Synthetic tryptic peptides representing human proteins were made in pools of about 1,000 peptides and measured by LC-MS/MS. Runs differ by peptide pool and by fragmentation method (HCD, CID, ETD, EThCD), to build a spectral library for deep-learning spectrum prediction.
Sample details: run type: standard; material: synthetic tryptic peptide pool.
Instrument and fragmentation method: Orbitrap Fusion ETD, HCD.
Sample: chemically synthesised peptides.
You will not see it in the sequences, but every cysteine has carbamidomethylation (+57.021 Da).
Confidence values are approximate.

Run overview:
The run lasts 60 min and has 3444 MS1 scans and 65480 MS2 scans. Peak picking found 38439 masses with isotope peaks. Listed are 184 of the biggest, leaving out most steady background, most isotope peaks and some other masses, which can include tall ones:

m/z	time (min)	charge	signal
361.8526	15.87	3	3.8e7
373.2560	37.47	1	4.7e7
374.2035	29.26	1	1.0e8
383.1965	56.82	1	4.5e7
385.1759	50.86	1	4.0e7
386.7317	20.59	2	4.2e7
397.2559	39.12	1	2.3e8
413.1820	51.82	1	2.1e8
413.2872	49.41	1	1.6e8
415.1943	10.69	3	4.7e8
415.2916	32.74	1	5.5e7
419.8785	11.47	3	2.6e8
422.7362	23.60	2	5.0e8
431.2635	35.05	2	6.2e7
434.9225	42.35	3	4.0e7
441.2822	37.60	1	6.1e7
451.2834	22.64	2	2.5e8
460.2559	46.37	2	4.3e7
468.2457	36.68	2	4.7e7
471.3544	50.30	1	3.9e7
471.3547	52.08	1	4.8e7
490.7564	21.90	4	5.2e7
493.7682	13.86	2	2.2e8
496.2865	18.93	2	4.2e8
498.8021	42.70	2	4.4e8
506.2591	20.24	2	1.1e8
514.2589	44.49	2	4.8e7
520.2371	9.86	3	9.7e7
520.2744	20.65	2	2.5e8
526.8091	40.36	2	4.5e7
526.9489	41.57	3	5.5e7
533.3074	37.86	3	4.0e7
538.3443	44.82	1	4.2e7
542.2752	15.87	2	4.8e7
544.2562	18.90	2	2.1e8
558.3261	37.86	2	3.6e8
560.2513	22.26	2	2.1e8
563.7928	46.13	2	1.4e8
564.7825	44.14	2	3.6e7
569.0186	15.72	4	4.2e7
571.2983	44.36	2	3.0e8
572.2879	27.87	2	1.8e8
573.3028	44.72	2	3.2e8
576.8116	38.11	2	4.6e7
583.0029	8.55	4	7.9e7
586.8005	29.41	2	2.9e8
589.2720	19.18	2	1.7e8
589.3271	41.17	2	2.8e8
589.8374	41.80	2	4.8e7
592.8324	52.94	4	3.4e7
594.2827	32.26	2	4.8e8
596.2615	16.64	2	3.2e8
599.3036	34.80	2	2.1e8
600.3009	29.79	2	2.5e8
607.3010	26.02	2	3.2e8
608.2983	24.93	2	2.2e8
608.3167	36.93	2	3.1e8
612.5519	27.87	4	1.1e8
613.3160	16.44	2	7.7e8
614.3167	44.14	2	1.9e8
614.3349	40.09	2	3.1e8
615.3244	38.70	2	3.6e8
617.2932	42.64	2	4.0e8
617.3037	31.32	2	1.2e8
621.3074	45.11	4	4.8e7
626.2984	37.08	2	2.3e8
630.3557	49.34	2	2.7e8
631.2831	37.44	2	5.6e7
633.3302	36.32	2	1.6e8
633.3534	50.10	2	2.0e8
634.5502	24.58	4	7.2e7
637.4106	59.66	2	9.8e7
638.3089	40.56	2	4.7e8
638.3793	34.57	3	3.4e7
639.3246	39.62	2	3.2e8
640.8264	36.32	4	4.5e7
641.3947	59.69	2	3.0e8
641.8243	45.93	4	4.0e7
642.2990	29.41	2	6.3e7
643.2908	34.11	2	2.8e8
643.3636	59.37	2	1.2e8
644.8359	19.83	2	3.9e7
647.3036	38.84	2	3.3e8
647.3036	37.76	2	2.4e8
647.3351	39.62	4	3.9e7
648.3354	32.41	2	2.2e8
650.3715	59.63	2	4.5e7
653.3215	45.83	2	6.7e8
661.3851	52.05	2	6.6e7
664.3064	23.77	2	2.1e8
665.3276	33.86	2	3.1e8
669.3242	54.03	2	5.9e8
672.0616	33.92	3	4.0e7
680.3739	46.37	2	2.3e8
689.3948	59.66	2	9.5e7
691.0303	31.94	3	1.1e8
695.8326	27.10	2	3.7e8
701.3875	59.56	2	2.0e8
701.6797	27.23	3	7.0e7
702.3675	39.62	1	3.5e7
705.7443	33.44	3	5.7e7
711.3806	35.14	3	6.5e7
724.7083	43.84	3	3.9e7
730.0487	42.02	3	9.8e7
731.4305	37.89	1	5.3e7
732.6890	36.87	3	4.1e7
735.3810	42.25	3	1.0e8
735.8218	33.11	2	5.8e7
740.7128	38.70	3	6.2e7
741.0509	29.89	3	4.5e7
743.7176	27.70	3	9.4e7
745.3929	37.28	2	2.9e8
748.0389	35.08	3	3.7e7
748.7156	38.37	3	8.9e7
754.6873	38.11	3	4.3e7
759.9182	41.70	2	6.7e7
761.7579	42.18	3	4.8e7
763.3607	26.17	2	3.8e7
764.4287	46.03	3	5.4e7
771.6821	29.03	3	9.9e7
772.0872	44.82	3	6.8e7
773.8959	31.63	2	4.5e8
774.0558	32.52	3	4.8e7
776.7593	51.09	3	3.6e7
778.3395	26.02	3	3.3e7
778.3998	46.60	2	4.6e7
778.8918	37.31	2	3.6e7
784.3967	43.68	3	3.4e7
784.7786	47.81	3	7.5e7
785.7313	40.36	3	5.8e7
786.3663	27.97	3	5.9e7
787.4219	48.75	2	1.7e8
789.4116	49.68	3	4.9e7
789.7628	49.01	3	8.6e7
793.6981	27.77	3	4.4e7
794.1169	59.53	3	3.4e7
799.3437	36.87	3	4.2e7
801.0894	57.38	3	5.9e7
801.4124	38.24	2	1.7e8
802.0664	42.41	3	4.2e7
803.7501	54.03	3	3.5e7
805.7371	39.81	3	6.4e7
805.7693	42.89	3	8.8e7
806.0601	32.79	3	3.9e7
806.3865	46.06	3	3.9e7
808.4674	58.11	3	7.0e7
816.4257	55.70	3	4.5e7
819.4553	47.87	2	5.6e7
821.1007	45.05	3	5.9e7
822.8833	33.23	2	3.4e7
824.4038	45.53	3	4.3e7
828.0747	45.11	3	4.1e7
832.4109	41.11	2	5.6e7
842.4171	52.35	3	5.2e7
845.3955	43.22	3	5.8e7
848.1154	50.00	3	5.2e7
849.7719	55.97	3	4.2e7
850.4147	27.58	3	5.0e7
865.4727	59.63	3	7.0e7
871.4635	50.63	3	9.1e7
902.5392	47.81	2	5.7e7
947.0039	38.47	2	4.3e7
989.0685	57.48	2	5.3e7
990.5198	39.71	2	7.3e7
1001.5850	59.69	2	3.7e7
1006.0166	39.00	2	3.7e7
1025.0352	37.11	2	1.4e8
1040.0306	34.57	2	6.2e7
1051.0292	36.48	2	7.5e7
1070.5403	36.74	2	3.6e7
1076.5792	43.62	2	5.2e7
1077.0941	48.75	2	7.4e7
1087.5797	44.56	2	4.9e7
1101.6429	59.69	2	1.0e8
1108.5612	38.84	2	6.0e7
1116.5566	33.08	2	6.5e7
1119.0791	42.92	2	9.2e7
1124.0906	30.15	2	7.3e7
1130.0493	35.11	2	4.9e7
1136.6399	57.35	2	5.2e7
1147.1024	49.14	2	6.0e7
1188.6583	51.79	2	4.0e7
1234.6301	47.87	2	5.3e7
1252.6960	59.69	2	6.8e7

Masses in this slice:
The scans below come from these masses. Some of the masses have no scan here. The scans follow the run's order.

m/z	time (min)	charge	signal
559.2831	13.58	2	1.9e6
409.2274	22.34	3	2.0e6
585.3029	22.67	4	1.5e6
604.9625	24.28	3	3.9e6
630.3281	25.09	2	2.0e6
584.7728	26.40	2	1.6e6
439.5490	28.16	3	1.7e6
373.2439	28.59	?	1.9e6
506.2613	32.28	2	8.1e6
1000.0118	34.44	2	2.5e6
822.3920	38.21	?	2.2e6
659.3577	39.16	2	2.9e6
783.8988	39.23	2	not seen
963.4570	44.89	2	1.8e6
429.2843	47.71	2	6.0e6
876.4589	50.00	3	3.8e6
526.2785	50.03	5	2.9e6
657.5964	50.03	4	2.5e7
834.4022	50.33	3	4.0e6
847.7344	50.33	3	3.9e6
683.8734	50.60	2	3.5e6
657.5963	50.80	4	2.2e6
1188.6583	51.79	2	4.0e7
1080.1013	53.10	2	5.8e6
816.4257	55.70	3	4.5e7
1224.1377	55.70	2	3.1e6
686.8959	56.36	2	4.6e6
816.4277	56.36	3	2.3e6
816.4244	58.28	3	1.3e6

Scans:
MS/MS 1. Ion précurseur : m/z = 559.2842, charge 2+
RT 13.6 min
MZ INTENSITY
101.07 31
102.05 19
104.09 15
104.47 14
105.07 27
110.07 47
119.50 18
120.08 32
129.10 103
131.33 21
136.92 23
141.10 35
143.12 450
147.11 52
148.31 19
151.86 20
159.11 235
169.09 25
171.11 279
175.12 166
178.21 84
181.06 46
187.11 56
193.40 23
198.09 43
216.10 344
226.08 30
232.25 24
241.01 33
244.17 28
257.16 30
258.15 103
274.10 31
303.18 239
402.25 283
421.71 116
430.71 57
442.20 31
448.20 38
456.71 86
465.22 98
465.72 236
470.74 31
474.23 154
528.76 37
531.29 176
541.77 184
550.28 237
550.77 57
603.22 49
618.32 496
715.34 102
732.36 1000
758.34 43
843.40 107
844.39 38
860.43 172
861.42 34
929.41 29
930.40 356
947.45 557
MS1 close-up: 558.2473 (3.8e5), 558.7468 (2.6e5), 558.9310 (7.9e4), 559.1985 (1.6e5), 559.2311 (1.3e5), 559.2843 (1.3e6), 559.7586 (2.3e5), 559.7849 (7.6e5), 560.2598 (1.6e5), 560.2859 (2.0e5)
Likeliest peptide: GLSQNSEVQR (confident, 99%)
Assignments: 732.36 [y6] | 947.45 [y8] | 618.32 [y5] | 143.12 [a2] | 216.10 [internal SQ] | 402.25 [y3] | 171.11 [b2] | 303.18 [y2] | 550.28 [parent-H2O^2] | 465.72 [y8-NH3^2] | 531.29 [y4] | 175.12 [y1] | 474.23 [y8^2] | 421.71 [y7-H2O^2] | 843.40 [y7-NH3] | 258.15 [b3] | 715.34 [y6-NH3] | 465.22 [y8-H2O^2] | 430.71 [y7^2] | 550.77 [parent-NH3^2] | 198.09 [internal SQ-H2O] | 101.07 [imm. Q] | 102.05 [imm. E]

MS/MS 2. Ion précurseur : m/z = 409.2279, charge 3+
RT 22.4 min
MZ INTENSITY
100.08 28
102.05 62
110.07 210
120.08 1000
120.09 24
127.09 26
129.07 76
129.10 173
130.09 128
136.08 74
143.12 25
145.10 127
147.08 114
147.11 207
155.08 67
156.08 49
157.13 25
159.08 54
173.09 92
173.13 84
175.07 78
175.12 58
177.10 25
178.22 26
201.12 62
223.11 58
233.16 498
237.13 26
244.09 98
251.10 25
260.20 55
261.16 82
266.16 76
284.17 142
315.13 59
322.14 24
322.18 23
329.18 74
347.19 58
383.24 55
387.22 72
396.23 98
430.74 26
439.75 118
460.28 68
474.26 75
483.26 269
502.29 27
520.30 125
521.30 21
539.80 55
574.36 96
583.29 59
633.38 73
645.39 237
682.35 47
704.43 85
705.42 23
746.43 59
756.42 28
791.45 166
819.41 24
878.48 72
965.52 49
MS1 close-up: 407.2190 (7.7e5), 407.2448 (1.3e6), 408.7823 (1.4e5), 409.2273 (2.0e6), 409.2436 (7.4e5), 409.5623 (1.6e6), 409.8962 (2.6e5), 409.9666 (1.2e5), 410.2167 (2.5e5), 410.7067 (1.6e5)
Likeliest peptide: FLSSSALHVHK (confident, 99%)
Assignments: 120.08 [imm. F] | 233.16 [a2] | 483.26 [y9^2] | 110.07 [imm. H] | 147.11 [y1] | 129.10 [y1-H2O] | 791.45 [y7] | 284.17 [y2] | 130.09 [y1-NH3] | 520.30 [y4] | 439.75 [y8^2] | 147.08 [internal SS-CO] | 396.23 [y7^2] | 173.13 [internal LS-CO] | 261.16 [b2] | 175.07 [internal SS] | 266.16 [y2-H2O] | 474.26 [y9-H2O^2] | 633.38 [y5] | 387.22 [y7-H2O^2] | 878.48 [y8] | 201.12 [internal LS] | 539.80 [y10^2] | 383.24 [y3] | 159.08 [internal SA] | 965.52 [y9] | 502.29 [y4-H2O] | 237.13 [internal HV] | 430.74 [y8-H2O^2] | 322.18 [internal ALH] | 521.30 [y4 iso1]

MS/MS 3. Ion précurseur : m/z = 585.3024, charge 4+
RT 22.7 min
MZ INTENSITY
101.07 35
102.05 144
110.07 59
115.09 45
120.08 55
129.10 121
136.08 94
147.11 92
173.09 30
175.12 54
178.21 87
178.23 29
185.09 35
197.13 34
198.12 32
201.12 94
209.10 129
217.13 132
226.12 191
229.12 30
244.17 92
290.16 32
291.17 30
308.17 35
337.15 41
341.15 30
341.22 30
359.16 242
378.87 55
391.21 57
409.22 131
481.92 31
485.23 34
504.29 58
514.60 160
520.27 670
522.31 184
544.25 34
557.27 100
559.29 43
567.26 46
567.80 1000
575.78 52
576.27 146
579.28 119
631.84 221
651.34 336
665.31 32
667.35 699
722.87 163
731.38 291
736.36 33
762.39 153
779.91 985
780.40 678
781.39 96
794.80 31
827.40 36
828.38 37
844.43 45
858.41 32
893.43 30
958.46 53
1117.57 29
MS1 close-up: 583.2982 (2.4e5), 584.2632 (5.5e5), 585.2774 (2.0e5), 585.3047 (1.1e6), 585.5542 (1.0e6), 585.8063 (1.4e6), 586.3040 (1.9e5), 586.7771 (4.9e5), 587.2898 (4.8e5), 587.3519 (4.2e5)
Likeliest peptide: HAVTIEEPQAQPQVSQTRYR (confident, 99%)
Assignments: 567.80 [y9^2] | 779.91 [y13^2] | 667.35 [y11^2] | 780.40 [b7] | 520.27 [y13^3] | 651.34 [b6] | 731.38 [y12^2] | 631.84 [y10^2] | 226.12 [internal PQ] | 522.31 [b5] | 722.87 [y12-NH3^2] | 762.39 [b7-H2O] | 102.05 [imm. E] | 409.22 [b4] | 209.10 [b2] | 781.39 [b7 iso1] | 201.12 [internal VT] | 136.08 [imm. Y] | 110.07 [imm. H] | 504.29 [b5-H2O] | 391.21 [b4-H2O] | 378.87 [y9^3] | 175.12 [y1] | 844.43 [y14^2] | 559.29 [y9-NH3^2] | 101.07 [imm. Q] | 308.17 [b3] | 198.12 [internal PQ-CO] | 290.16 [b3-H2O] | 1117.57 [y9-NH3]

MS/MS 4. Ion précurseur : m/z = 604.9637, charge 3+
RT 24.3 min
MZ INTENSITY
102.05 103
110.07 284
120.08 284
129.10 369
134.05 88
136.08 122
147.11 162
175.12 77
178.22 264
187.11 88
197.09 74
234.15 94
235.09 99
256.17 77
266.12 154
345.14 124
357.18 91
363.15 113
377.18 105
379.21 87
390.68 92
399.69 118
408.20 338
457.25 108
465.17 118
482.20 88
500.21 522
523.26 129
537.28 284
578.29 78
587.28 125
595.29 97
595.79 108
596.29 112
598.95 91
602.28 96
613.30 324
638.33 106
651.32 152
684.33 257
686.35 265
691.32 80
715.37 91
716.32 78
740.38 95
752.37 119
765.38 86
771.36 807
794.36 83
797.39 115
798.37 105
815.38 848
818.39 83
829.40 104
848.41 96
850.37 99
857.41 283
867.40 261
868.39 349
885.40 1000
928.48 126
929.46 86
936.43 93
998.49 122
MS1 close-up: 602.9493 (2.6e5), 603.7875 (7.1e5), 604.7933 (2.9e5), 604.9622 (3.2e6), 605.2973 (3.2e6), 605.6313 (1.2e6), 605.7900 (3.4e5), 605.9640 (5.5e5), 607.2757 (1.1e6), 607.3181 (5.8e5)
Likeliest peptide: VNKDTQELNSALHQTD (confident, 99%)
Assignments: 885.40 [y8] | 815.38 [b7] | 771.36 [y7] | 500.21 [y4] | 868.39 [y8-NH3] | 408.20 [b7^2] | 613.30 [y5] | 110.07 [imm. H] | 857.41 [y15^2] | 686.35 [b6] | 867.40 [y8-H2O] | 684.33 [y6] | 266.12 [internal HQ] | 928.48 [b8] | 345.14 [y3-H2O] | 998.49 [y9] | 399.69 [b7-NH3^2] | 797.39 [b7-H2O] | 363.15 [y3] | 457.25 [b4] | 798.37 [b7-NH3] | 377.18 [y7-H2O^2] | 102.05 [imm. E] | 235.09 [y2] | 595.29 [y5-H2O] | 848.41 [y15-H2O^2] | 598.95 [parent-H2O^3] | 357.18 [internal ELN] | 134.05 [y1] | 482.20 [y4-H2O] | 379.21 [internal LHQ] | 197.09 [b2-NH3]

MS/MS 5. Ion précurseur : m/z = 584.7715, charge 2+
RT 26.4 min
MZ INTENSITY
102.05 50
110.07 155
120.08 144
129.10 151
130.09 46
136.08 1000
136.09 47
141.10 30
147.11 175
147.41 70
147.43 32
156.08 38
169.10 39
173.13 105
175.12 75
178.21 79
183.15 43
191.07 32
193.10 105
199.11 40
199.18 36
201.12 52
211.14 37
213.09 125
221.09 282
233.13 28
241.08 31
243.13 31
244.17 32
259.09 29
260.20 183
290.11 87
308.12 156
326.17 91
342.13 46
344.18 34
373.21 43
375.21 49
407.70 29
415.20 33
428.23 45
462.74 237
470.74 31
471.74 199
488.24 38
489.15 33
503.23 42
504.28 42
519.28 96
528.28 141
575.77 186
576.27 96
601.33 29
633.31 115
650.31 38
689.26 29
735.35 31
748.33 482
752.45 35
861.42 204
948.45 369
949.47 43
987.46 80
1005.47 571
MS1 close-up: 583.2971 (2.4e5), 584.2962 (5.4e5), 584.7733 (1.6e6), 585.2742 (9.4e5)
Likeliest peptide: YGSLDEEDLK (confident, 99%)
Assignments: 136.08 [imm. Y] | 1005.47 [y9] | 748.33 [y6] | 948.45 [y8] | 221.09 [b2] | 861.42 [y7] | 575.77 [parent-H2O^2] | 260.20 [y2] | 147.11 [y1] | 308.12 [b3] | 129.10 [y1-H2O] | 633.31 [y5] | 173.13 [internal SL-CO] | 193.10 [a2] | 576.27 [parent-H2O^2 iso1] | 290.11 [b3-H2O] | 987.46 [y9-H2O] | 201.12 [internal SL] | 102.05 [imm. E] | 130.09 [y1-NH3] | 489.15 [internal DEED] | 241.08 [internal EE-H2O] | 259.09 [internal EE]

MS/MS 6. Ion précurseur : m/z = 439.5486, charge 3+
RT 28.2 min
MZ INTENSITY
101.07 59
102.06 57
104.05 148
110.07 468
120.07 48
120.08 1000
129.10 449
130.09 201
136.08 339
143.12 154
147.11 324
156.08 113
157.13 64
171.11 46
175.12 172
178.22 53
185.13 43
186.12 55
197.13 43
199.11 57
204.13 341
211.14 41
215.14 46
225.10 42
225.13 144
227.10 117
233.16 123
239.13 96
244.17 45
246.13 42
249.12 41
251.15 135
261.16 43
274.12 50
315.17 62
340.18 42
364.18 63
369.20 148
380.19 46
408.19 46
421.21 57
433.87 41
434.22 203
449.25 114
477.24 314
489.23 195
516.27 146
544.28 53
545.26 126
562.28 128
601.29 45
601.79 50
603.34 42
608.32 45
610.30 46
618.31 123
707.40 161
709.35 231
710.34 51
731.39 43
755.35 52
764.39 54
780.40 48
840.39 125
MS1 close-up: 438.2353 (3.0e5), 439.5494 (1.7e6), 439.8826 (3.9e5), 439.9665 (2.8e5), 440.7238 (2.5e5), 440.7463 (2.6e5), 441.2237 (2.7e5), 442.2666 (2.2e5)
Likeliest peptide: PELHMFQTEGK (confident, 99%)
Assignments: 120.08 [imm. F] | 110.07 [imm. H] | 129.10 [y1-H2O] | 204.13 [y2] | 147.11 [y1] | 477.24 [b4] | 709.35 [y6] | 434.22 [y4] | 130.09 [y1-NH3] | 489.23 [y8^2] | 104.05 [imm. M] | 251.15 [internal LH] | 562.28 [y5] | 545.26 [y5-NH3] | 840.39 [y7] | 227.10 [b2] | 449.25 [a4] | 239.13 [b4^2] | 364.18 [y9^3] | 315.17 [y3-H2O] | 101.07 [imm. Q] | 199.11 [a2] | 102.06 [imm. E] | 186.12 [y2-H2O] | 755.35 [b6] | 710.34 [y6 iso1] | 601.79 [y10-H2O^2 iso1] | 380.19 [internal ELH] | 601.29 [y10-H2O^2] | 340.18 [b3] | 433.87 [parent-NH3^3]

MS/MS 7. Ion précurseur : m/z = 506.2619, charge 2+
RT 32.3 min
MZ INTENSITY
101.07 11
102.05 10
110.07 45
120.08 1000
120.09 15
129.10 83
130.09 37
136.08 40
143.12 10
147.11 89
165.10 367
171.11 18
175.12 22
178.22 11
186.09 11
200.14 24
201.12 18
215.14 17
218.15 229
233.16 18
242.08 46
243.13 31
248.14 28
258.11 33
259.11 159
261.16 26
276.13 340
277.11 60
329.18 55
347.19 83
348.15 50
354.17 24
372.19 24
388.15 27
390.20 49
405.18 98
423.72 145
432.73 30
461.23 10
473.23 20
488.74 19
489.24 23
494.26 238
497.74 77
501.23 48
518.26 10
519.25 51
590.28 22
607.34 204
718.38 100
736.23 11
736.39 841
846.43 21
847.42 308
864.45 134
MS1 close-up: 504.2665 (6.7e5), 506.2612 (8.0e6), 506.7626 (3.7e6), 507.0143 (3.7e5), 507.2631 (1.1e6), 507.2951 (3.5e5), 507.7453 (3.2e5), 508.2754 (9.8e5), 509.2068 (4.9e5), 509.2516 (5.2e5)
Likeliest peptide: FQEIFEAK (confident, 99%)
Assignments: 120.08 [imm. F] | 736.39 [y6] | 276.13 [b2] | 494.26 [y4] | 218.15 [y2] | 607.34 [y5] | 259.11 [b2-NH3] | 423.72 [y7-H2O^2] | 864.45 [y7] | 718.38 [y6-H2O] | 405.18 [b3] | 147.11 [y1] | 129.10 [y1-H2O] | 347.19 [y3] | 497.74 [parent-NH3^2] | 277.11 [internal FE] | 329.18 [y3-H2O] | 519.25 [internal EIFE] | 348.15 [internal FEA] | 390.20 [internal EIF] | 501.23 [b4-NH3] | 130.09 [y1-NH3] | 258.11 [internal QE] | 243.13 [internal EI] | 432.73 [y7^2] | 248.14 [a2] | 388.15 [b3-NH3] | 261.16 [internal IF] | 372.19 [internal EIF-H2O] | 200.14 [y2-H2O] | 846.43 [y7-H2O] | 233.16 [internal IF-CO] | 201.12 [y2-NH3] | 215.14 [internal EI-CO] | 101.07 [imm. Q] | 518.26 [b4] | 461.23 [internal IFEA] | 102.05 [imm. E]

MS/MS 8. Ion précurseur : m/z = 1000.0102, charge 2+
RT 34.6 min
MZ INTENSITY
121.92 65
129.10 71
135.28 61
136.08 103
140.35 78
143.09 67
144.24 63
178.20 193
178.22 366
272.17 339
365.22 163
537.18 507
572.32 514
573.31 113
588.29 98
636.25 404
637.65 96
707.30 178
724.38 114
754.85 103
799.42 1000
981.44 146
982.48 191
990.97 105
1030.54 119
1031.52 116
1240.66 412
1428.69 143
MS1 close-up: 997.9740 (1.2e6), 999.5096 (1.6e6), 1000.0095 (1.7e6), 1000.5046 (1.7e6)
Likeliest peptide: not identified

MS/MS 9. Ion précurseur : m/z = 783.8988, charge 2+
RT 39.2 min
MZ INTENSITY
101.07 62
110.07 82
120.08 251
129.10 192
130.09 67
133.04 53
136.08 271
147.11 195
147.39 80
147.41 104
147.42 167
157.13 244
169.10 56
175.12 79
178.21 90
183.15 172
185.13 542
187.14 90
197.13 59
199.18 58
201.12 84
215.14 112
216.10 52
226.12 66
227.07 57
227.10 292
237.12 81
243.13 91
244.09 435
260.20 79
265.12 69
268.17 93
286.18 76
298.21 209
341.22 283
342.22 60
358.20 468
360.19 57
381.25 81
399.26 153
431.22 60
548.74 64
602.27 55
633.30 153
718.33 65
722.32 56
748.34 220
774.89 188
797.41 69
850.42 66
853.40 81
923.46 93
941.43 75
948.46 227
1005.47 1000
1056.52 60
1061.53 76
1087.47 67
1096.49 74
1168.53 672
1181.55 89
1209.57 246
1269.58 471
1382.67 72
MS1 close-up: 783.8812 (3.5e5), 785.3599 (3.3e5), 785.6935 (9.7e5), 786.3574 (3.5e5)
Compared with scan 5, this peptide measures about 398.25 Da heavier. Recurring here: scan 5's y1, y2, y5, y6, y8 and y9.
Likeliest peptide: LALTYGSLDEEDLK (confident, 99%)
Assignments: 1005.47 [y9] | 1168.53 [y10] | 185.13 [b2] | 1269.58 [y11] | 358.20 [y3-NH3] | 136.08 [imm. Y] | 157.13 [a2] | 948.46 [y8] | 748.34 [y6] | 298.21 [b3] | 147.11 [y1] | 129.10 [y1-H2O] | 774.89 [parent-H2O^2] | 633.30 [y5] | 399.26 [b4] | 215.14 [internal LT] | 268.17 [internal ALT-H2O] | 187.14 [internal LT-CO] | 201.12 [internal SL] | 237.12 [internal TY-CO] | 381.25 [b4-H2O] | 260.20 [y2] | 286.18 [internal ALT] | 1382.67 [y12] | 265.12 [internal TY] | 130.09 [y1-NH3] | 431.22 [y7^2] | 197.13 [internal LT-H2O]

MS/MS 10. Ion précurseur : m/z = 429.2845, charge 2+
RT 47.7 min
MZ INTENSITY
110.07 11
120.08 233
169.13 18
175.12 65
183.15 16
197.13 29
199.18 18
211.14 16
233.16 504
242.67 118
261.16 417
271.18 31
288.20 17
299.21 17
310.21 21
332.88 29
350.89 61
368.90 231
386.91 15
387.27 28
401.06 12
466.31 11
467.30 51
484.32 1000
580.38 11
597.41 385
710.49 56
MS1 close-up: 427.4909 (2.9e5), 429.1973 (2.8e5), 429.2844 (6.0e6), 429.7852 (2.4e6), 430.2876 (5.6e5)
Likeliest peptide: FLIPVLR (confident, 99%)
Assignments: 484.32 [y4] | 233.16 [a2] | 261.16 [b2] | 597.41 [y5] | 120.08 [imm. F] | 242.67 [y4^2] | 175.12 [y1] | 710.49 [y6] | 467.30 [y4-NH3] | 271.18 [y2-NH3] | 197.13 [internal PV] | 387.27 [y3] | 310.21 [internal IPV] | 169.13 [internal PV-CO] | 288.20 [y2] | 299.21 [y5^2] | 211.14 [internal IP] | 183.15 [internal IP-CO] | 580.38 [y5-NH3] | 466.31 [y4-H2O]

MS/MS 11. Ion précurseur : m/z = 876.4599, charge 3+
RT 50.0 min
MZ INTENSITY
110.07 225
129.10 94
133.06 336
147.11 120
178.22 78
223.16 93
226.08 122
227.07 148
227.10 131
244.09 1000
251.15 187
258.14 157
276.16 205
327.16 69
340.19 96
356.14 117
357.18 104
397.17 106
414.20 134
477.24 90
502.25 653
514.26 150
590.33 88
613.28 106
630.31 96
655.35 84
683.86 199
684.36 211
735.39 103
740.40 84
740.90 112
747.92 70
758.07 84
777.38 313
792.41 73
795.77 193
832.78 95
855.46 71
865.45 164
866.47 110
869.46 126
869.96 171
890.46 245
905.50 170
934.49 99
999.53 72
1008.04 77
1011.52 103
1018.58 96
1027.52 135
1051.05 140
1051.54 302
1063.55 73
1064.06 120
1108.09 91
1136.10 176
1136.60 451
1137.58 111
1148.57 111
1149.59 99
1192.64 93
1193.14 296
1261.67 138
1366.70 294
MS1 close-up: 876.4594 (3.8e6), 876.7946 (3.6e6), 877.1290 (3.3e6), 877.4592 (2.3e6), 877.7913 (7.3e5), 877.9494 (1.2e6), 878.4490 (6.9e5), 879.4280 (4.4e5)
Likeliest peptide: DQLGLSFHLHLPELHIFQPEEK (confident, 99%)
Assignments: 244.09 [b2] | 502.25 [y4] | 1136.60 [y19^2 iso1] | 777.38 [y6] | 1051.54 [y17^2 iso1] | 1366.70 [y11] | 890.46 [y7] | 110.07 [imm. H] | 684.36 [y11^2 iso1] | 276.16 [y2] | 683.86 [y11^2] | 251.15 [internal HL] | 1136.10 [y19^2] | 869.96 [b15^2 iso1] | 865.45 [y14^2] | 258.14 [y2-H2O] | 514.26 [y8^2] | 227.07 [b2-NH3] | 1051.05 [y17^2] | 1261.67 [b11] | 1027.52 [y8] | 414.20 [b4] | 227.10 [internal PE] | 869.46 [b15^2] | 226.08 [b2-H2O] | 1064.06 [b18^2 iso1] | 147.11 [y1] | 356.14 [internal PEE] | 740.90 [y12^2 iso1] | 1148.57 [b10] | 613.28 [y5-NH3] | 397.17 [b4-NH3] | 357.18 [b3] | 735.39 [b13-H2O^2] | 1011.52 [b9] | 1149.59 [b10 iso1] | 340.19 [internal LPE] | 630.31 [y5] | 129.10 [y1-H2O] | 223.16 [internal HL-CO] | 1192.64 [y20^2] | 477.24 [internal HLPE] | 590.33 [internal PELHI] | 740.40 [y12^2] | 1063.55 [b18^2] | 792.41 [b14-NH3^2] | 999.53 [b17^2]

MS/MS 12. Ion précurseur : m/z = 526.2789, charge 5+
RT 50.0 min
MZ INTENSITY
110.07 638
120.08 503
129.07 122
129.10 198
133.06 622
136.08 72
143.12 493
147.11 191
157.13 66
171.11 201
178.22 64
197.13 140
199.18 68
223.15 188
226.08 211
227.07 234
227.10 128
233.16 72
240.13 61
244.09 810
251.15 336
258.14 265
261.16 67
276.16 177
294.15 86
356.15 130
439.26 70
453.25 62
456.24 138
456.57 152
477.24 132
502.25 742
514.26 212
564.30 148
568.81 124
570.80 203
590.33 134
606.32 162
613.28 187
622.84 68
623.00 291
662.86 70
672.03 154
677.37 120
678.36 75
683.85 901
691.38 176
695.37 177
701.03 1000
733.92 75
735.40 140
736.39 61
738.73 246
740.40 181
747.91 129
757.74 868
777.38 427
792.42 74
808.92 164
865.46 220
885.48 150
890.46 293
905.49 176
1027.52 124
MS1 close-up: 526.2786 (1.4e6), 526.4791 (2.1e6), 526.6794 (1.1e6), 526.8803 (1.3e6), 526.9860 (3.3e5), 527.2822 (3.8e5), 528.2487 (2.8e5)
Same neutral mass as scan 11, in a different charge state and at about the same time. The peaks in common include that scan's y4, y6, y7, y8, y8^2, y11^2, y12^2 and y14^2.
Likeliest peptide: DQLGLSFHLHLPELHIFQPEEK (confident, 99%)
Assignments: 701.03 [y17^3] | 683.85 [y11^2] | 757.74 [y19^3] | 244.09 [b2] | 502.25 [y4] | 110.07 [imm. H] | 120.08 [imm. F] | 143.12 [internal LG-CO] | 777.38 [y6] | 251.15 [internal HL] | 890.46 [y7] | 623.00 [y15^3] | 258.14 [y2-H2O] | 738.73 [y18^3] | 227.07 [b2-NH3] | 865.46 [y14^2] | 514.26 [y8^2] | 226.08 [b2-H2O] | 570.80 [y9^2] | 171.11 [internal LG] | 129.10 [y1-H2O] | 147.11 [y1] | 223.15 [internal HL-CO] | 613.28 [y5-NH3] | 740.40 [y12^2] | 276.16 [y2] | 808.92 [y13^2] | 672.03 [y16^3] | 456.57 [y11^3 iso1] | 456.24 [y11^3] | 590.33 [internal PELHI] | 477.24 [internal HLPE] | 356.15 [internal PEE] | 227.10 [internal PE] | 1027.52 [y8] | 792.42 [b14-NH3^2] | 233.16 [internal IF-CO] | 261.16 [internal IF]

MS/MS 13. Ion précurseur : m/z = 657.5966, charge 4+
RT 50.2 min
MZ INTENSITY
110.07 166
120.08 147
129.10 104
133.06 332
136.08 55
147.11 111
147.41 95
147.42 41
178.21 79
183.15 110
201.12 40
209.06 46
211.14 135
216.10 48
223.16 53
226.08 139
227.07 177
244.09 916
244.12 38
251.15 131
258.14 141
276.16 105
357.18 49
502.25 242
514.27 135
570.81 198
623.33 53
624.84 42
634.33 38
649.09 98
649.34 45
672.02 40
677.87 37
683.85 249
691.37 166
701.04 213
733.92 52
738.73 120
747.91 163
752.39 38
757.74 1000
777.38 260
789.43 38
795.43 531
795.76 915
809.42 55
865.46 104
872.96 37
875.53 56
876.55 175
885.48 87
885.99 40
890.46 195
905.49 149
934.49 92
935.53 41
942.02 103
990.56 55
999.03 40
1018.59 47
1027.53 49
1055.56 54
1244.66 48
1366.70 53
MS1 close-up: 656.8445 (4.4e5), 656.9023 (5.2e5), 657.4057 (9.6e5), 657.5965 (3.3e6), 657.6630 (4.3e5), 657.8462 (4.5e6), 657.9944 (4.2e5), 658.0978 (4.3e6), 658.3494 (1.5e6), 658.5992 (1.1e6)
Same neutral mass as scan 11, in a different charge state and at about the same time. Shared peaks include scan 11's y4, y6, y7, y8, y8^2, y11, y11^2 and y14^2.
Likeliest peptide: DQLGLSFHLHLPELHIFQPEEK (confident, 99%)
Assignments: 757.74 [y19^3] | 244.09 [b2] | 795.76 [y20^3 iso1] | 795.43 [y20^3] | 777.38 [y6] | 683.85 [y11^2] | 502.25 [y4] | 701.04 [y17^3] | 570.81 [y9^2] | 890.46 [y7] | 227.07 [b2-NH3] | 110.07 [imm. H] | 120.08 [imm. F] | 258.14 [y2-H2O] | 226.08 [b2-H2O] | 514.27 [y8^2] | 211.14 [internal LP] | 251.15 [internal HL] | 738.73 [y18^3] | 147.11 [y1] | 183.15 [internal LP-CO] | 276.16 [y2] | 865.46 [y14^2] | 129.10 [y1-H2O] | 223.16 [internal HL-CO] | 1366.70 [y11] | 357.18 [b3] | 1027.53 [y8] | 1244.66 [b11-NH3] | 216.10 [a2] | 999.03 [y16-NH3^2] | 201.12 [internal LS] | 672.02 [y16^3]

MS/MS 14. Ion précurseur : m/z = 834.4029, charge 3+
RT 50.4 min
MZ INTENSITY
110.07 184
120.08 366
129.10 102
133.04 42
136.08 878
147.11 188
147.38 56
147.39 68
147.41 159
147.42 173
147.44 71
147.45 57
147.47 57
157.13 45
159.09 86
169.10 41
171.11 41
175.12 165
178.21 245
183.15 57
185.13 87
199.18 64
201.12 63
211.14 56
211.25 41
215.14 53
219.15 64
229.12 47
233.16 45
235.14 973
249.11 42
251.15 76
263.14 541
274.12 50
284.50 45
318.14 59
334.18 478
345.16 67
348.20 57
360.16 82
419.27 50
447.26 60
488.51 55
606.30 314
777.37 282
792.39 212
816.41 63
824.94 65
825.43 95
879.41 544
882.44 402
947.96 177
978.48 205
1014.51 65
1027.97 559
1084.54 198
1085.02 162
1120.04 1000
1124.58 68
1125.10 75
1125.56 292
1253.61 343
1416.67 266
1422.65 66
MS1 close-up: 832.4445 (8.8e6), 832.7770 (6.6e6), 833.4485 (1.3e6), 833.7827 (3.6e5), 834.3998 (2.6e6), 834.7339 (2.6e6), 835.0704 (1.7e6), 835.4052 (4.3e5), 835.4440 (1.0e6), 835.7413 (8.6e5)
Likeliest peptide: YVAICMPLHYGAFVSWGTCIR (confident, 99%)
Assignments: 1120.04 [y19^2] | 235.14 [a2] | 136.08 [imm. Y] | 1027.97 [y17^2] | 879.41 [y7] | 263.14 [b2] | 334.18 [b3] | 882.44 [y15^2] | 120.08 [imm. F] | 1253.61 [y11] | 606.30 [y5] | 1125.56 [y9] | 777.37 [y13^2] | 1416.67 [y12] | 792.39 [y6] | 978.48 [y8] | 110.07 [imm. H] | 947.96 [y16^2] | 175.12 [y1] | 185.13 [internal AI] | 159.09 [imm. W] | 251.15 [internal LH] | 345.16 [internal AIC] | 447.26 [b4] | 183.15 [internal PL-CO] | 348.20 [internal PLH] | 211.14 [internal PL] | 274.12 [internal IC] | 157.13 [internal AI-CO] | 133.04 [imm. C(cam)] | 171.11 [internal VA]

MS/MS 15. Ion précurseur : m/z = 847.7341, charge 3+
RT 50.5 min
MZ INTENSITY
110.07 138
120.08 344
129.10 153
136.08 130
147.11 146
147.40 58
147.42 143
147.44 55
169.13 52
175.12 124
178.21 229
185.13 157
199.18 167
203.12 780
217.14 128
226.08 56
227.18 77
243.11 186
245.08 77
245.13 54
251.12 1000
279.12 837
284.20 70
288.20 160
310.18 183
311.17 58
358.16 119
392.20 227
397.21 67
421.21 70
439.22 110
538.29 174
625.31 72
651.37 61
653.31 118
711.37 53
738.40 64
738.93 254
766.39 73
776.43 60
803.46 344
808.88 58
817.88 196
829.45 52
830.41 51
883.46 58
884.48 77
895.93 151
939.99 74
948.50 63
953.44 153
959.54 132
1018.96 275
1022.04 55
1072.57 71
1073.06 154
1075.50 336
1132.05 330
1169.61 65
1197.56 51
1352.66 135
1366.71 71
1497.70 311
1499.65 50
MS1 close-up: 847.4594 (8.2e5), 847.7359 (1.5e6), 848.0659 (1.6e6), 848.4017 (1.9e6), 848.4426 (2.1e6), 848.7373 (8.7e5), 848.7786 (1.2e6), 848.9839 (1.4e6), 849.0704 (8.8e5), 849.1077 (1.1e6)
Likeliest peptide: FMILMDGVHPEMDTCIIVEYK (confident, 99%)
Assignments: 251.12 [a2] | 279.12 [b2] | 120.08 [imm. F] | 1075.50 [y18^2] | 1132.05 [y19^2] | 1497.70 [y12] | 1018.96 [y17^2] | 392.20 [b3] | 817.88 [y13^2] | 310.18 [y2] | 538.29 [y4] | 199.18 [internal IL-CO] | 129.10 [y1-H2O] | 953.44 [y16^2] | 895.93 [y15^2] | 147.11 [y1] | 110.07 [imm. H] | 136.08 [imm. Y] | 217.14 [internal MI-CO] | 439.22 [y3] | 227.18 [internal IL] | 421.21 [y3-H2O] | 651.37 [y5] | 808.88 [y13-H2O^2] | 311.17 [y2 iso1] | 245.13 [internal MI] | 1197.56 [y20^2]

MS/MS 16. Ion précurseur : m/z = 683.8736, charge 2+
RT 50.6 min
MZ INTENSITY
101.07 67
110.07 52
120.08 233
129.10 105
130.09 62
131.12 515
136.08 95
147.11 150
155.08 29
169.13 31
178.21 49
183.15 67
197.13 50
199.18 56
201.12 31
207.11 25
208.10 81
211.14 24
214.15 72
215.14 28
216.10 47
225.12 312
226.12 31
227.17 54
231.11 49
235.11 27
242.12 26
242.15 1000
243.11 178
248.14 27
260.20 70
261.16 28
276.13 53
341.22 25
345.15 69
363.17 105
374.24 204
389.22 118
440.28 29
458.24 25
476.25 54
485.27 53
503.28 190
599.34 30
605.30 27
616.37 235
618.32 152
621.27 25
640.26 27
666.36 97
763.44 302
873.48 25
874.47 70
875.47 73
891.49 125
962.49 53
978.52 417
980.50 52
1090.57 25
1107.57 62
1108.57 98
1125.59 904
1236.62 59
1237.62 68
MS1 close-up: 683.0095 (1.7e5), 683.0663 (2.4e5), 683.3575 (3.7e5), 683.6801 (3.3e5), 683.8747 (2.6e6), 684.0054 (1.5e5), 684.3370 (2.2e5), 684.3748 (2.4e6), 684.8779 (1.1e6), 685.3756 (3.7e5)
Likeliest peptide: LQFSQFLENLK (confident, 99%)
Assignments: 242.15 [b2] | 1125.59 [y9] | 978.52 [y8] | 225.12 [b2-NH3] | 763.44 [y6] | 616.37 [y5] | 120.08 [imm. F] | 374.24 [y3] | 503.28 [y4] | 618.32 [y10-H2O^2] | 147.11 [y1] | 891.49 [y7] | 389.22 [b3] | 363.17 [internal QFS] | 129.10 [y1-H2O] | 1108.57 [y9-NH3] | 875.47 [y7-NH3 iso1] | 214.15 [a2] | 260.20 [y2] | 874.47 [y7-NH3] | 345.15 [internal QFS-H2O] | 1237.62 [y10-NH3 iso1] | 101.07 [imm. Q] | 130.09 [y1-NH3] | 1236.62 [y10-NH3] | 476.25 [b4] | 485.27 [y4-H2O] | 276.13 [internal QF] | 216.10 [internal SQ] | 226.12 [b2-NH3 iso1] | 599.34 [y5-NH3] | 261.16 [internal FL] | 235.11 [internal FS] | 248.14 [internal QF-CO] | 207.11 [internal FS-CO] | 873.48 [y7-H2O] | 458.24 [b4-H2O]

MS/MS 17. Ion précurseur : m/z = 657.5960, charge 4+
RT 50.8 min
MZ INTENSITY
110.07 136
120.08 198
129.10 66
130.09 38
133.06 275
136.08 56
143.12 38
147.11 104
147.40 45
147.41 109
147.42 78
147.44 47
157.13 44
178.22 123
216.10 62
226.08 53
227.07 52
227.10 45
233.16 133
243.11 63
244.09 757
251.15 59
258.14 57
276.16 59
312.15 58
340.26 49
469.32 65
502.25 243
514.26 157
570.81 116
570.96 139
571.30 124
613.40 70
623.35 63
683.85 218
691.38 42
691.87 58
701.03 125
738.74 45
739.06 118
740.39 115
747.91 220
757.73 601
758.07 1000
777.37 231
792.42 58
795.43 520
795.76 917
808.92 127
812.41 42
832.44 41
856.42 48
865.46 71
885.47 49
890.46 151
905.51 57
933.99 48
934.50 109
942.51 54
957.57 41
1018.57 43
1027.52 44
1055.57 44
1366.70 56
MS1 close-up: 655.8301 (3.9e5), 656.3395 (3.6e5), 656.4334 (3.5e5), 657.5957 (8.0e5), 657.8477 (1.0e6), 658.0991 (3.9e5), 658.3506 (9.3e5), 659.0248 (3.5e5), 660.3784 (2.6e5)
The same precursor as scan 13. The peaks in common include that scan's y9^2, y11, y11^2, y14^2, y17^3, y18^3, y19^3 and y20^3.
Likeliest peptide: DQLGLSFHLHLPELHIFQPEEK (confident, 99%)
Assignments: 758.07 [y19^3 iso1] | 795.76 [y20^3 iso1] | 244.09 [b2] | 757.73 [y19^3] | 795.43 [y20^3] | 502.25 [y4] | 777.37 [y6] | 683.85 [y11^2] | 120.08 [imm. F] | 514.26 [y8^2] | 890.46 [y7] | 110.07 [imm. H] | 808.92 [y13^2] | 701.03 [y17^3] | 571.30 [y9^2 iso1] | 570.81 [y9^2] | 740.39 [y12^2] | 147.11 [y1] | 865.46 [y14^2] | 129.10 [y1-H2O] | 243.11 [y4-NH3^2] | 216.10 [a2] | 276.16 [y2] | 251.15 [internal HL] | 792.42 [b14-NH3^2] | 258.14 [y2-H2O] | 1366.70 [y11] | 226.08 [b2-H2O] | 227.07 [b2-NH3] | 933.99 [y15^2] | 227.10 [internal PE] | 738.74 [y18^3] | 1027.52 [y8] | 130.09 [y1-NH3]

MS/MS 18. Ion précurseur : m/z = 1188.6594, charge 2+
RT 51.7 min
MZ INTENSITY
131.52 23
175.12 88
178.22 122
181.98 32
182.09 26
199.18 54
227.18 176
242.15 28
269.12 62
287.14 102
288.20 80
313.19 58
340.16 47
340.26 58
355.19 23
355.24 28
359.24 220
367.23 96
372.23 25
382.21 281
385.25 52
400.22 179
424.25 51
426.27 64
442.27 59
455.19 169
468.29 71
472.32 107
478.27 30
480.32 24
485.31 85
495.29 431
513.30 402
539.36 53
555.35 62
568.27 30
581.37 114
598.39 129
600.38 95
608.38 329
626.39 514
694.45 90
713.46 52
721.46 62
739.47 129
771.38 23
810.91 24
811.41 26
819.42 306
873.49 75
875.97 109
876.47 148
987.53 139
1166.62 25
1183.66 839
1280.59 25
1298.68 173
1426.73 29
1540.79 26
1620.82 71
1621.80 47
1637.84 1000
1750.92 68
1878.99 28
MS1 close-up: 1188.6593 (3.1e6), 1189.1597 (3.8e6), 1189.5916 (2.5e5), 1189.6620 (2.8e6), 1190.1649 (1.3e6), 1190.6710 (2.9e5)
Likeliest peptide: LLLSAGALPNQDPVNCLQIALR (confident, 99%)
Assignments: 1637.84 [y14] | 1183.66 [y10] | 626.39 [b7] | 608.38 [b7-H2O] | 819.42 [y14^2] | 359.24 [y3] | 227.18 [b2] | 1298.68 [y11] | 455.19 [internal PNQD] | 876.47 [y15^2 iso1] | 987.53 [y8] | 739.47 [b8] | 598.39 [a7] | 875.97 [y15^2] | 472.32 [y4] | 287.14 [internal SAGA] | 600.38 [y5] | 175.12 [y1] | 288.20 [y2] | 873.49 [y7] | 1620.82 [y14-NH3] | 1750.92 [y15] | 426.27 [internal LQIA] | 721.46 [b8-H2O] | 555.35 [b6] | 340.26 [b3] | 313.19 [internal QIA] | 199.18 [a2] | 713.46 [y6] | 385.25 [internal LLSA] | 340.16 [internal PNQ] | 1621.80 [y14-NH3 iso1] | 1426.73 [y12] | 1878.99 [y17] | 355.24 [internal LQI] | 242.15 [internal LQ] | 811.41 [y14-NH3^2 iso1] | 1540.79 [y13] | 1166.62 [y10-NH3] | 480.32 [b5-H2O] | 810.91 [y14-NH3^2]

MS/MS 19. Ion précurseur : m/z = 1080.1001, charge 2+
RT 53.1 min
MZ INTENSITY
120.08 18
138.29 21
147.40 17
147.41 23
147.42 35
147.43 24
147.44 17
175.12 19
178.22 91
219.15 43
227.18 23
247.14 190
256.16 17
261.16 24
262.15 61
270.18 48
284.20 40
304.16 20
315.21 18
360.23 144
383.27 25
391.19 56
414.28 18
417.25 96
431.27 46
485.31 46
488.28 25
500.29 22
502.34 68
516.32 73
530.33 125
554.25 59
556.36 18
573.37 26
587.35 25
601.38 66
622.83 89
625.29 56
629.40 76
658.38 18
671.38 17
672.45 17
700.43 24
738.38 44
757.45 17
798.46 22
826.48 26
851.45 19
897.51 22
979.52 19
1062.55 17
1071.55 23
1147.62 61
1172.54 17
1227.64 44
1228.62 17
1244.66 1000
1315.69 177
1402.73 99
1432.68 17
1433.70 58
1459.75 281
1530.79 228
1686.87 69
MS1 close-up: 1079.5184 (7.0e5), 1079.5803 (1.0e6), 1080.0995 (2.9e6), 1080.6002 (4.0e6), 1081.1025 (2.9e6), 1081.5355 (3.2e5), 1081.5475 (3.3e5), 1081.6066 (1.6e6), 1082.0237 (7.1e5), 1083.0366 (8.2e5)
Likeliest peptide: VFLLGVAGSAPPAQLLAYESR (confident, 99%)
Assignments: 1244.66 [y11] | 1459.75 [y14] | 1530.79 [y15] | 247.14 [b2] | 1315.69 [y12] | 360.23 [b3] | 530.33 [b5] | 1402.73 [y13] | 622.83 [y11^2] | 629.40 [b6] | 1686.87 [y17] | 502.34 [a5] | 262.15 [y2] | 1147.62 [y10] | 554.25 [y4] | 391.19 [y3] | 625.29 [y5] | 270.18 [internal LGV] | 431.27 [internal FLLG] | 1227.64 [y11-NH3] | 738.38 [y6] | 219.15 [a2] | 284.20 [internal LLG] | 826.48 [b9-H2O] | 383.27 [internal LLGV] | 700.43 [b7] | 261.16 [internal FL] | 227.18 [internal LL] | 897.51 [b10-H2O] | 175.12 [y1] | 851.45 [y7] | 979.52 [y8] | 120.08 [imm. F] | 672.45 [a7] | 757.45 [b8]

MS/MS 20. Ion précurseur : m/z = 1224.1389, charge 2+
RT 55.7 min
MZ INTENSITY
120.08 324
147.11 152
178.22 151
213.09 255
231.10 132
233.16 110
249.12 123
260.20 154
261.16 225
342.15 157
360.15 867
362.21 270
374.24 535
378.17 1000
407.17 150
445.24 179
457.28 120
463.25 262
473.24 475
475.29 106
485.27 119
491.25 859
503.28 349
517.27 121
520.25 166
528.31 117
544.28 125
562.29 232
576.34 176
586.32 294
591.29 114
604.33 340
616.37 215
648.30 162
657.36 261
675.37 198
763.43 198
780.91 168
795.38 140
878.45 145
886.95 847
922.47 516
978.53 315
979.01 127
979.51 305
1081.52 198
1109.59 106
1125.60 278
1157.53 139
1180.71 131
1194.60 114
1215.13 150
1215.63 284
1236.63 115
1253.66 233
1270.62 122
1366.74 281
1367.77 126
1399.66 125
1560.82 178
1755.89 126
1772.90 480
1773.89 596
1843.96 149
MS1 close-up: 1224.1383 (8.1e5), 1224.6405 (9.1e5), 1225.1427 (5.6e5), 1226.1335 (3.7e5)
Compared with scan 16, the neutral mass is about 1080.53 Da heavier. Recurring here: scan 16's y1, y2, y3, y4, y5, y6, y8 and y9.
Likeliest peptide: ETFLLAPDGHLQFSQFLENLK (confident, 99%)
Assignments: 378.17 [b3] | 360.15 [b3-H2O] | 491.25 [b4] | 886.95 [y15^2] | 1773.89 [y15 iso1] | 374.24 [y3] | 922.47 [y16^2] | 1772.90 [y15] | 473.24 [b4-H2O] | 503.28 [y4] | 604.33 [b5] | 120.08 [imm. F] | 978.53 [y8] | 586.32 [b5-H2O] | 1215.63 [parent-NH3^2] | 1366.74 [y11] | 1125.60 [y9] | 362.21 [internal TFL] | 463.25 [a4] | 657.36 [b6-H2O] | 213.09 [b2-H2O] | 1253.66 [y10] | 261.16 [internal FL] | 616.37 [y5] | 1081.52 [b10] | 675.37 [b6] | 763.43 [y6] | 1560.82 [y13] | 576.34 [a5] | 780.91 [y13^2] | 520.25 [internal PDGHL] | 648.30 [internal PDGHLQ] | 260.20 [y2] | 147.11 [y1] | 1215.13 [parent-H2O^2] | 407.17 [internal PDGH] | 878.45 [y15-NH3^2] | 231.10 [b2] | 979.01 [y17^2] | 1755.89 [y15-NH3] | 1367.77 [y11 iso1] | 249.12 [internal TF] | 485.27 [y4-H2O] | 1236.63 [y10-NH3] | 1194.60 [b11] | 233.16 [internal FL-CO] | 475.29 [internal TFLL]

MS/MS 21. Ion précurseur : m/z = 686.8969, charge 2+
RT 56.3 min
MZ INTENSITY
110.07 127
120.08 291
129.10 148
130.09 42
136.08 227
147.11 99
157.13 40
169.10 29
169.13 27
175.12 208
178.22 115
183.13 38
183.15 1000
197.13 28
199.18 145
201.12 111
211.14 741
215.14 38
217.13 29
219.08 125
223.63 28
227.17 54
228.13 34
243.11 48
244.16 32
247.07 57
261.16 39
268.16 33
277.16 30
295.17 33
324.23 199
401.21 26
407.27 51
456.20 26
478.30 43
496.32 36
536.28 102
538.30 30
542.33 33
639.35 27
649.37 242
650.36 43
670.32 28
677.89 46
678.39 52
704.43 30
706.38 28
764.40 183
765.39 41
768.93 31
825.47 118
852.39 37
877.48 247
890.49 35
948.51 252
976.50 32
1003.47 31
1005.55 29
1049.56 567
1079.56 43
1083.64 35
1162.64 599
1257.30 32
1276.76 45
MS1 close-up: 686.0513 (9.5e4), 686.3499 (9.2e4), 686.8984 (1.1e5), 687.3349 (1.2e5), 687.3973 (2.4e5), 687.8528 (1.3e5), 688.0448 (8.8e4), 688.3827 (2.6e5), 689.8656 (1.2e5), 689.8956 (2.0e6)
Likeliest peptide: PILTALDIFVDR (confident, 99%)
Assignments: 183.15 [a2] | 211.14 [b2] | 1162.64 [y10] | 1049.56 [y9] | 120.08 [imm. F] | 948.51 [y8] | 877.48 [y7] | 649.37 [y5] | 175.12 [y1] | 324.23 [b3] | 764.40 [y6] | 199.18 [internal IL-CO] | 536.28 [y4] | 227.17 [internal IL] | 678.39 [parent-NH3^2] | 407.27 [b4-H2O] | 677.89 [parent-H2O^2] | 478.30 [b5-H2O] | 765.39 [y6 iso1] | 261.16 [internal IF] | 215.14 [internal LT] | 1083.64 [b10] | 197.13 [internal LT-H2O] | 401.21 [internal TALD]

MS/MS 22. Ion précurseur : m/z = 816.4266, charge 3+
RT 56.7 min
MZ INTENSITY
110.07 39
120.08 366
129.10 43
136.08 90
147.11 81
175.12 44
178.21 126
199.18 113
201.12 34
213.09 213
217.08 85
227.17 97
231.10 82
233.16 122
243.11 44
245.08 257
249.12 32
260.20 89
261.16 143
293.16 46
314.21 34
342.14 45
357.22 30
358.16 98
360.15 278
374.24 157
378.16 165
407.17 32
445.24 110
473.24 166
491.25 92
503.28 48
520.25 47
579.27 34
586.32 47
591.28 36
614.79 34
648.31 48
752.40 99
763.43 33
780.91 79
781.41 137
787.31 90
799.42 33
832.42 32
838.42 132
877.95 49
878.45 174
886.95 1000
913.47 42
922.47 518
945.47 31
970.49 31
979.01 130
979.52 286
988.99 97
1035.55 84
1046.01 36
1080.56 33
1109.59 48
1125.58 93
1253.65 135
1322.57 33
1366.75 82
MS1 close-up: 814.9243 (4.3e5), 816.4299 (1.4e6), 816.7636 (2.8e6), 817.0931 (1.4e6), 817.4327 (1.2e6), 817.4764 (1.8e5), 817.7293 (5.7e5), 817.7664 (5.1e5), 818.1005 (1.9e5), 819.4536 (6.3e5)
The same neutral mass as scan 20, at another charge. Recurring here: that scan's y6, y9, y10, y11, y13^2, y15^2, y16^2 and y17^2.
Likeliest peptide: ETFLLAPDGHLQFSQFLENLK (confident, 99%)
Assignments: 886.95 [y15^2] | 922.47 [y16^2] | 120.08 [imm. F] | 979.52 [y17^2 iso1] | 360.15 [b3-H2O] | 213.09 [b2-H2O] | 878.45 [y15-NH3^2] | 473.24 [b4-H2O] | 378.16 [b3] | 374.24 [y3] | 261.16 [internal FL] | 781.41 [y13^2 iso1] | 1253.65 [y10] | 838.42 [y14^2] | 979.01 [y17^2] | 233.16 [internal FL-CO] | 199.18 [internal LL-CO] | 752.40 [y12^2] | 227.17 [internal LL] | 1125.58 [y9] | 491.25 [b4] | 260.20 [y2] | 1035.55 [y18^2] | 231.10 [b2] | 1366.75 [y11] | 147.11 [y1] | 780.91 [y13^2] | 877.95 [y15-H2O^2] | 503.28 [y4] | 648.31 [internal PDGHLQ] | 520.25 [internal PDGHL] | 586.32 [b5-H2O] | 129.10 [y1-H2O] | 913.47 [y16-H2O^2] | 110.07 [imm. H] | 763.43 [y6] | 249.12 [internal TF] | 407.17 [internal PDGH] | 970.49 [y17-NH3^2] | 357.22 [y3-NH3]

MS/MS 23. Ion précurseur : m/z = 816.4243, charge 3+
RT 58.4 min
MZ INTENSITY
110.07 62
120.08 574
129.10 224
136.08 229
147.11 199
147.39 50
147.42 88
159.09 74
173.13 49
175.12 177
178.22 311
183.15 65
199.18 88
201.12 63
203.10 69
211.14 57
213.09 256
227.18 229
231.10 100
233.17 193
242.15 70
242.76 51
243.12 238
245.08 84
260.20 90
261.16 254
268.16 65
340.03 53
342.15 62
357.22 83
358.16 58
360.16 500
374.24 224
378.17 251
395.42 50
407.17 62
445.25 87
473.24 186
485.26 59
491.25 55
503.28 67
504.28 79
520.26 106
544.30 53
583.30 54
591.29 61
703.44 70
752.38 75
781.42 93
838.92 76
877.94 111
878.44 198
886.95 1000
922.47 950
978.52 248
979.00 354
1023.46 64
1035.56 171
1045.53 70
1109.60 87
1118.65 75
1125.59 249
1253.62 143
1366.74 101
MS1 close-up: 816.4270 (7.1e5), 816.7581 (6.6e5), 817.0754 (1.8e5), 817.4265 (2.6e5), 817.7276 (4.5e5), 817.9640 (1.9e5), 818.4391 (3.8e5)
The same precursor as scan 22, but 2 min later. Shared peaks include that scan's y3, y4, y9, y11, y15^2, y16^2, y17^2 and y18^2.
Likeliest peptide: ETFLLAPDGHLQFSQFLENLK (confident, 99%)
Assignments: 886.95 [y15^2] | 922.47 [y16^2] | 120.08 [imm. F] | 360.16 [b3-H2O] | 979.00 [y17^2] | 213.09 [b2-H2O] | 261.16 [internal FL] | 378.17 [b3] | 1125.59 [y9] | 978.52 [y8] | 227.18 [internal LL] | 129.10 [y1-H2O] | 374.24 [y3] | 147.11 [y1] | 878.44 [y15-NH3^2] | 233.17 [internal FL-CO] | 473.24 [b4-H2O] | 1035.56 [y18^2] | 877.94 [y15-H2O^2] | 520.26 [internal PDGHL] | 1366.74 [y11] | 231.10 [b2] | 260.20 [y2] | 199.18 [internal LL-CO] | 357.22 [y3-NH3] | 242.15 [internal LQ] | 203.10 [a2] | 503.28 [y4] | 407.17 [internal PDGH] | 110.07 [imm. H] | 485.26 [y4-H2O] | 491.25 [b4]

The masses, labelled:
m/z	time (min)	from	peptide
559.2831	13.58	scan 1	GLSQNSEVQR
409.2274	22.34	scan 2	FLSSSALHVHK
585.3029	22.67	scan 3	HAVTIEEPQAQPQVSQTRYR
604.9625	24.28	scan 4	VNKDTQELNSALHQTD
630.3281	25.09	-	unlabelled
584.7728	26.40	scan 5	YGSLDEEDLK
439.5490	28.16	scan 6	PELHMFQTEGK
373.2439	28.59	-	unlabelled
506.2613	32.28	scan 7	FQEIFEAK
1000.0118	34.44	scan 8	unlabelled
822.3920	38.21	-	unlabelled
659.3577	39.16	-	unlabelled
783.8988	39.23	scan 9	LALTYGSLDEEDLK
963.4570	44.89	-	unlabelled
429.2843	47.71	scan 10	FLIPVLR
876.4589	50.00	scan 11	DQLGLSFHLHLPELHIFQPEEK
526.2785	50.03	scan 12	DQLGLSFHLHLPELHIFQPEEK
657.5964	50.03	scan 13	DQLGLSFHLHLPELHIFQPEEK
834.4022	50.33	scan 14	YVAICMPLHYGAFVSWGTCIR
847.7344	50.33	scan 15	FMILMDGVHPEMDTCIIVEYK
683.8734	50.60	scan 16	LQFSQFLENLK
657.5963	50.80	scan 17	DQLGLSFHLHLPELHIFQPEEK
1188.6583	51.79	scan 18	LLLSAGALPNQDPVNCLQIALR
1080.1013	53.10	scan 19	VFLLGVAGSAPPAQLLAYESR
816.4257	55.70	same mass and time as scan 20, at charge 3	ETFLLAPDGHLQFSQFLENLK
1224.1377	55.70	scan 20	ETFLLAPDGHLQFSQFLENLK
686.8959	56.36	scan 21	PILTALDIFVDR
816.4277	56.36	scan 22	ETFLLAPDGHLQFSQFLENLK
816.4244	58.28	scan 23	ETFLLAPDGHLQFSQFLENLK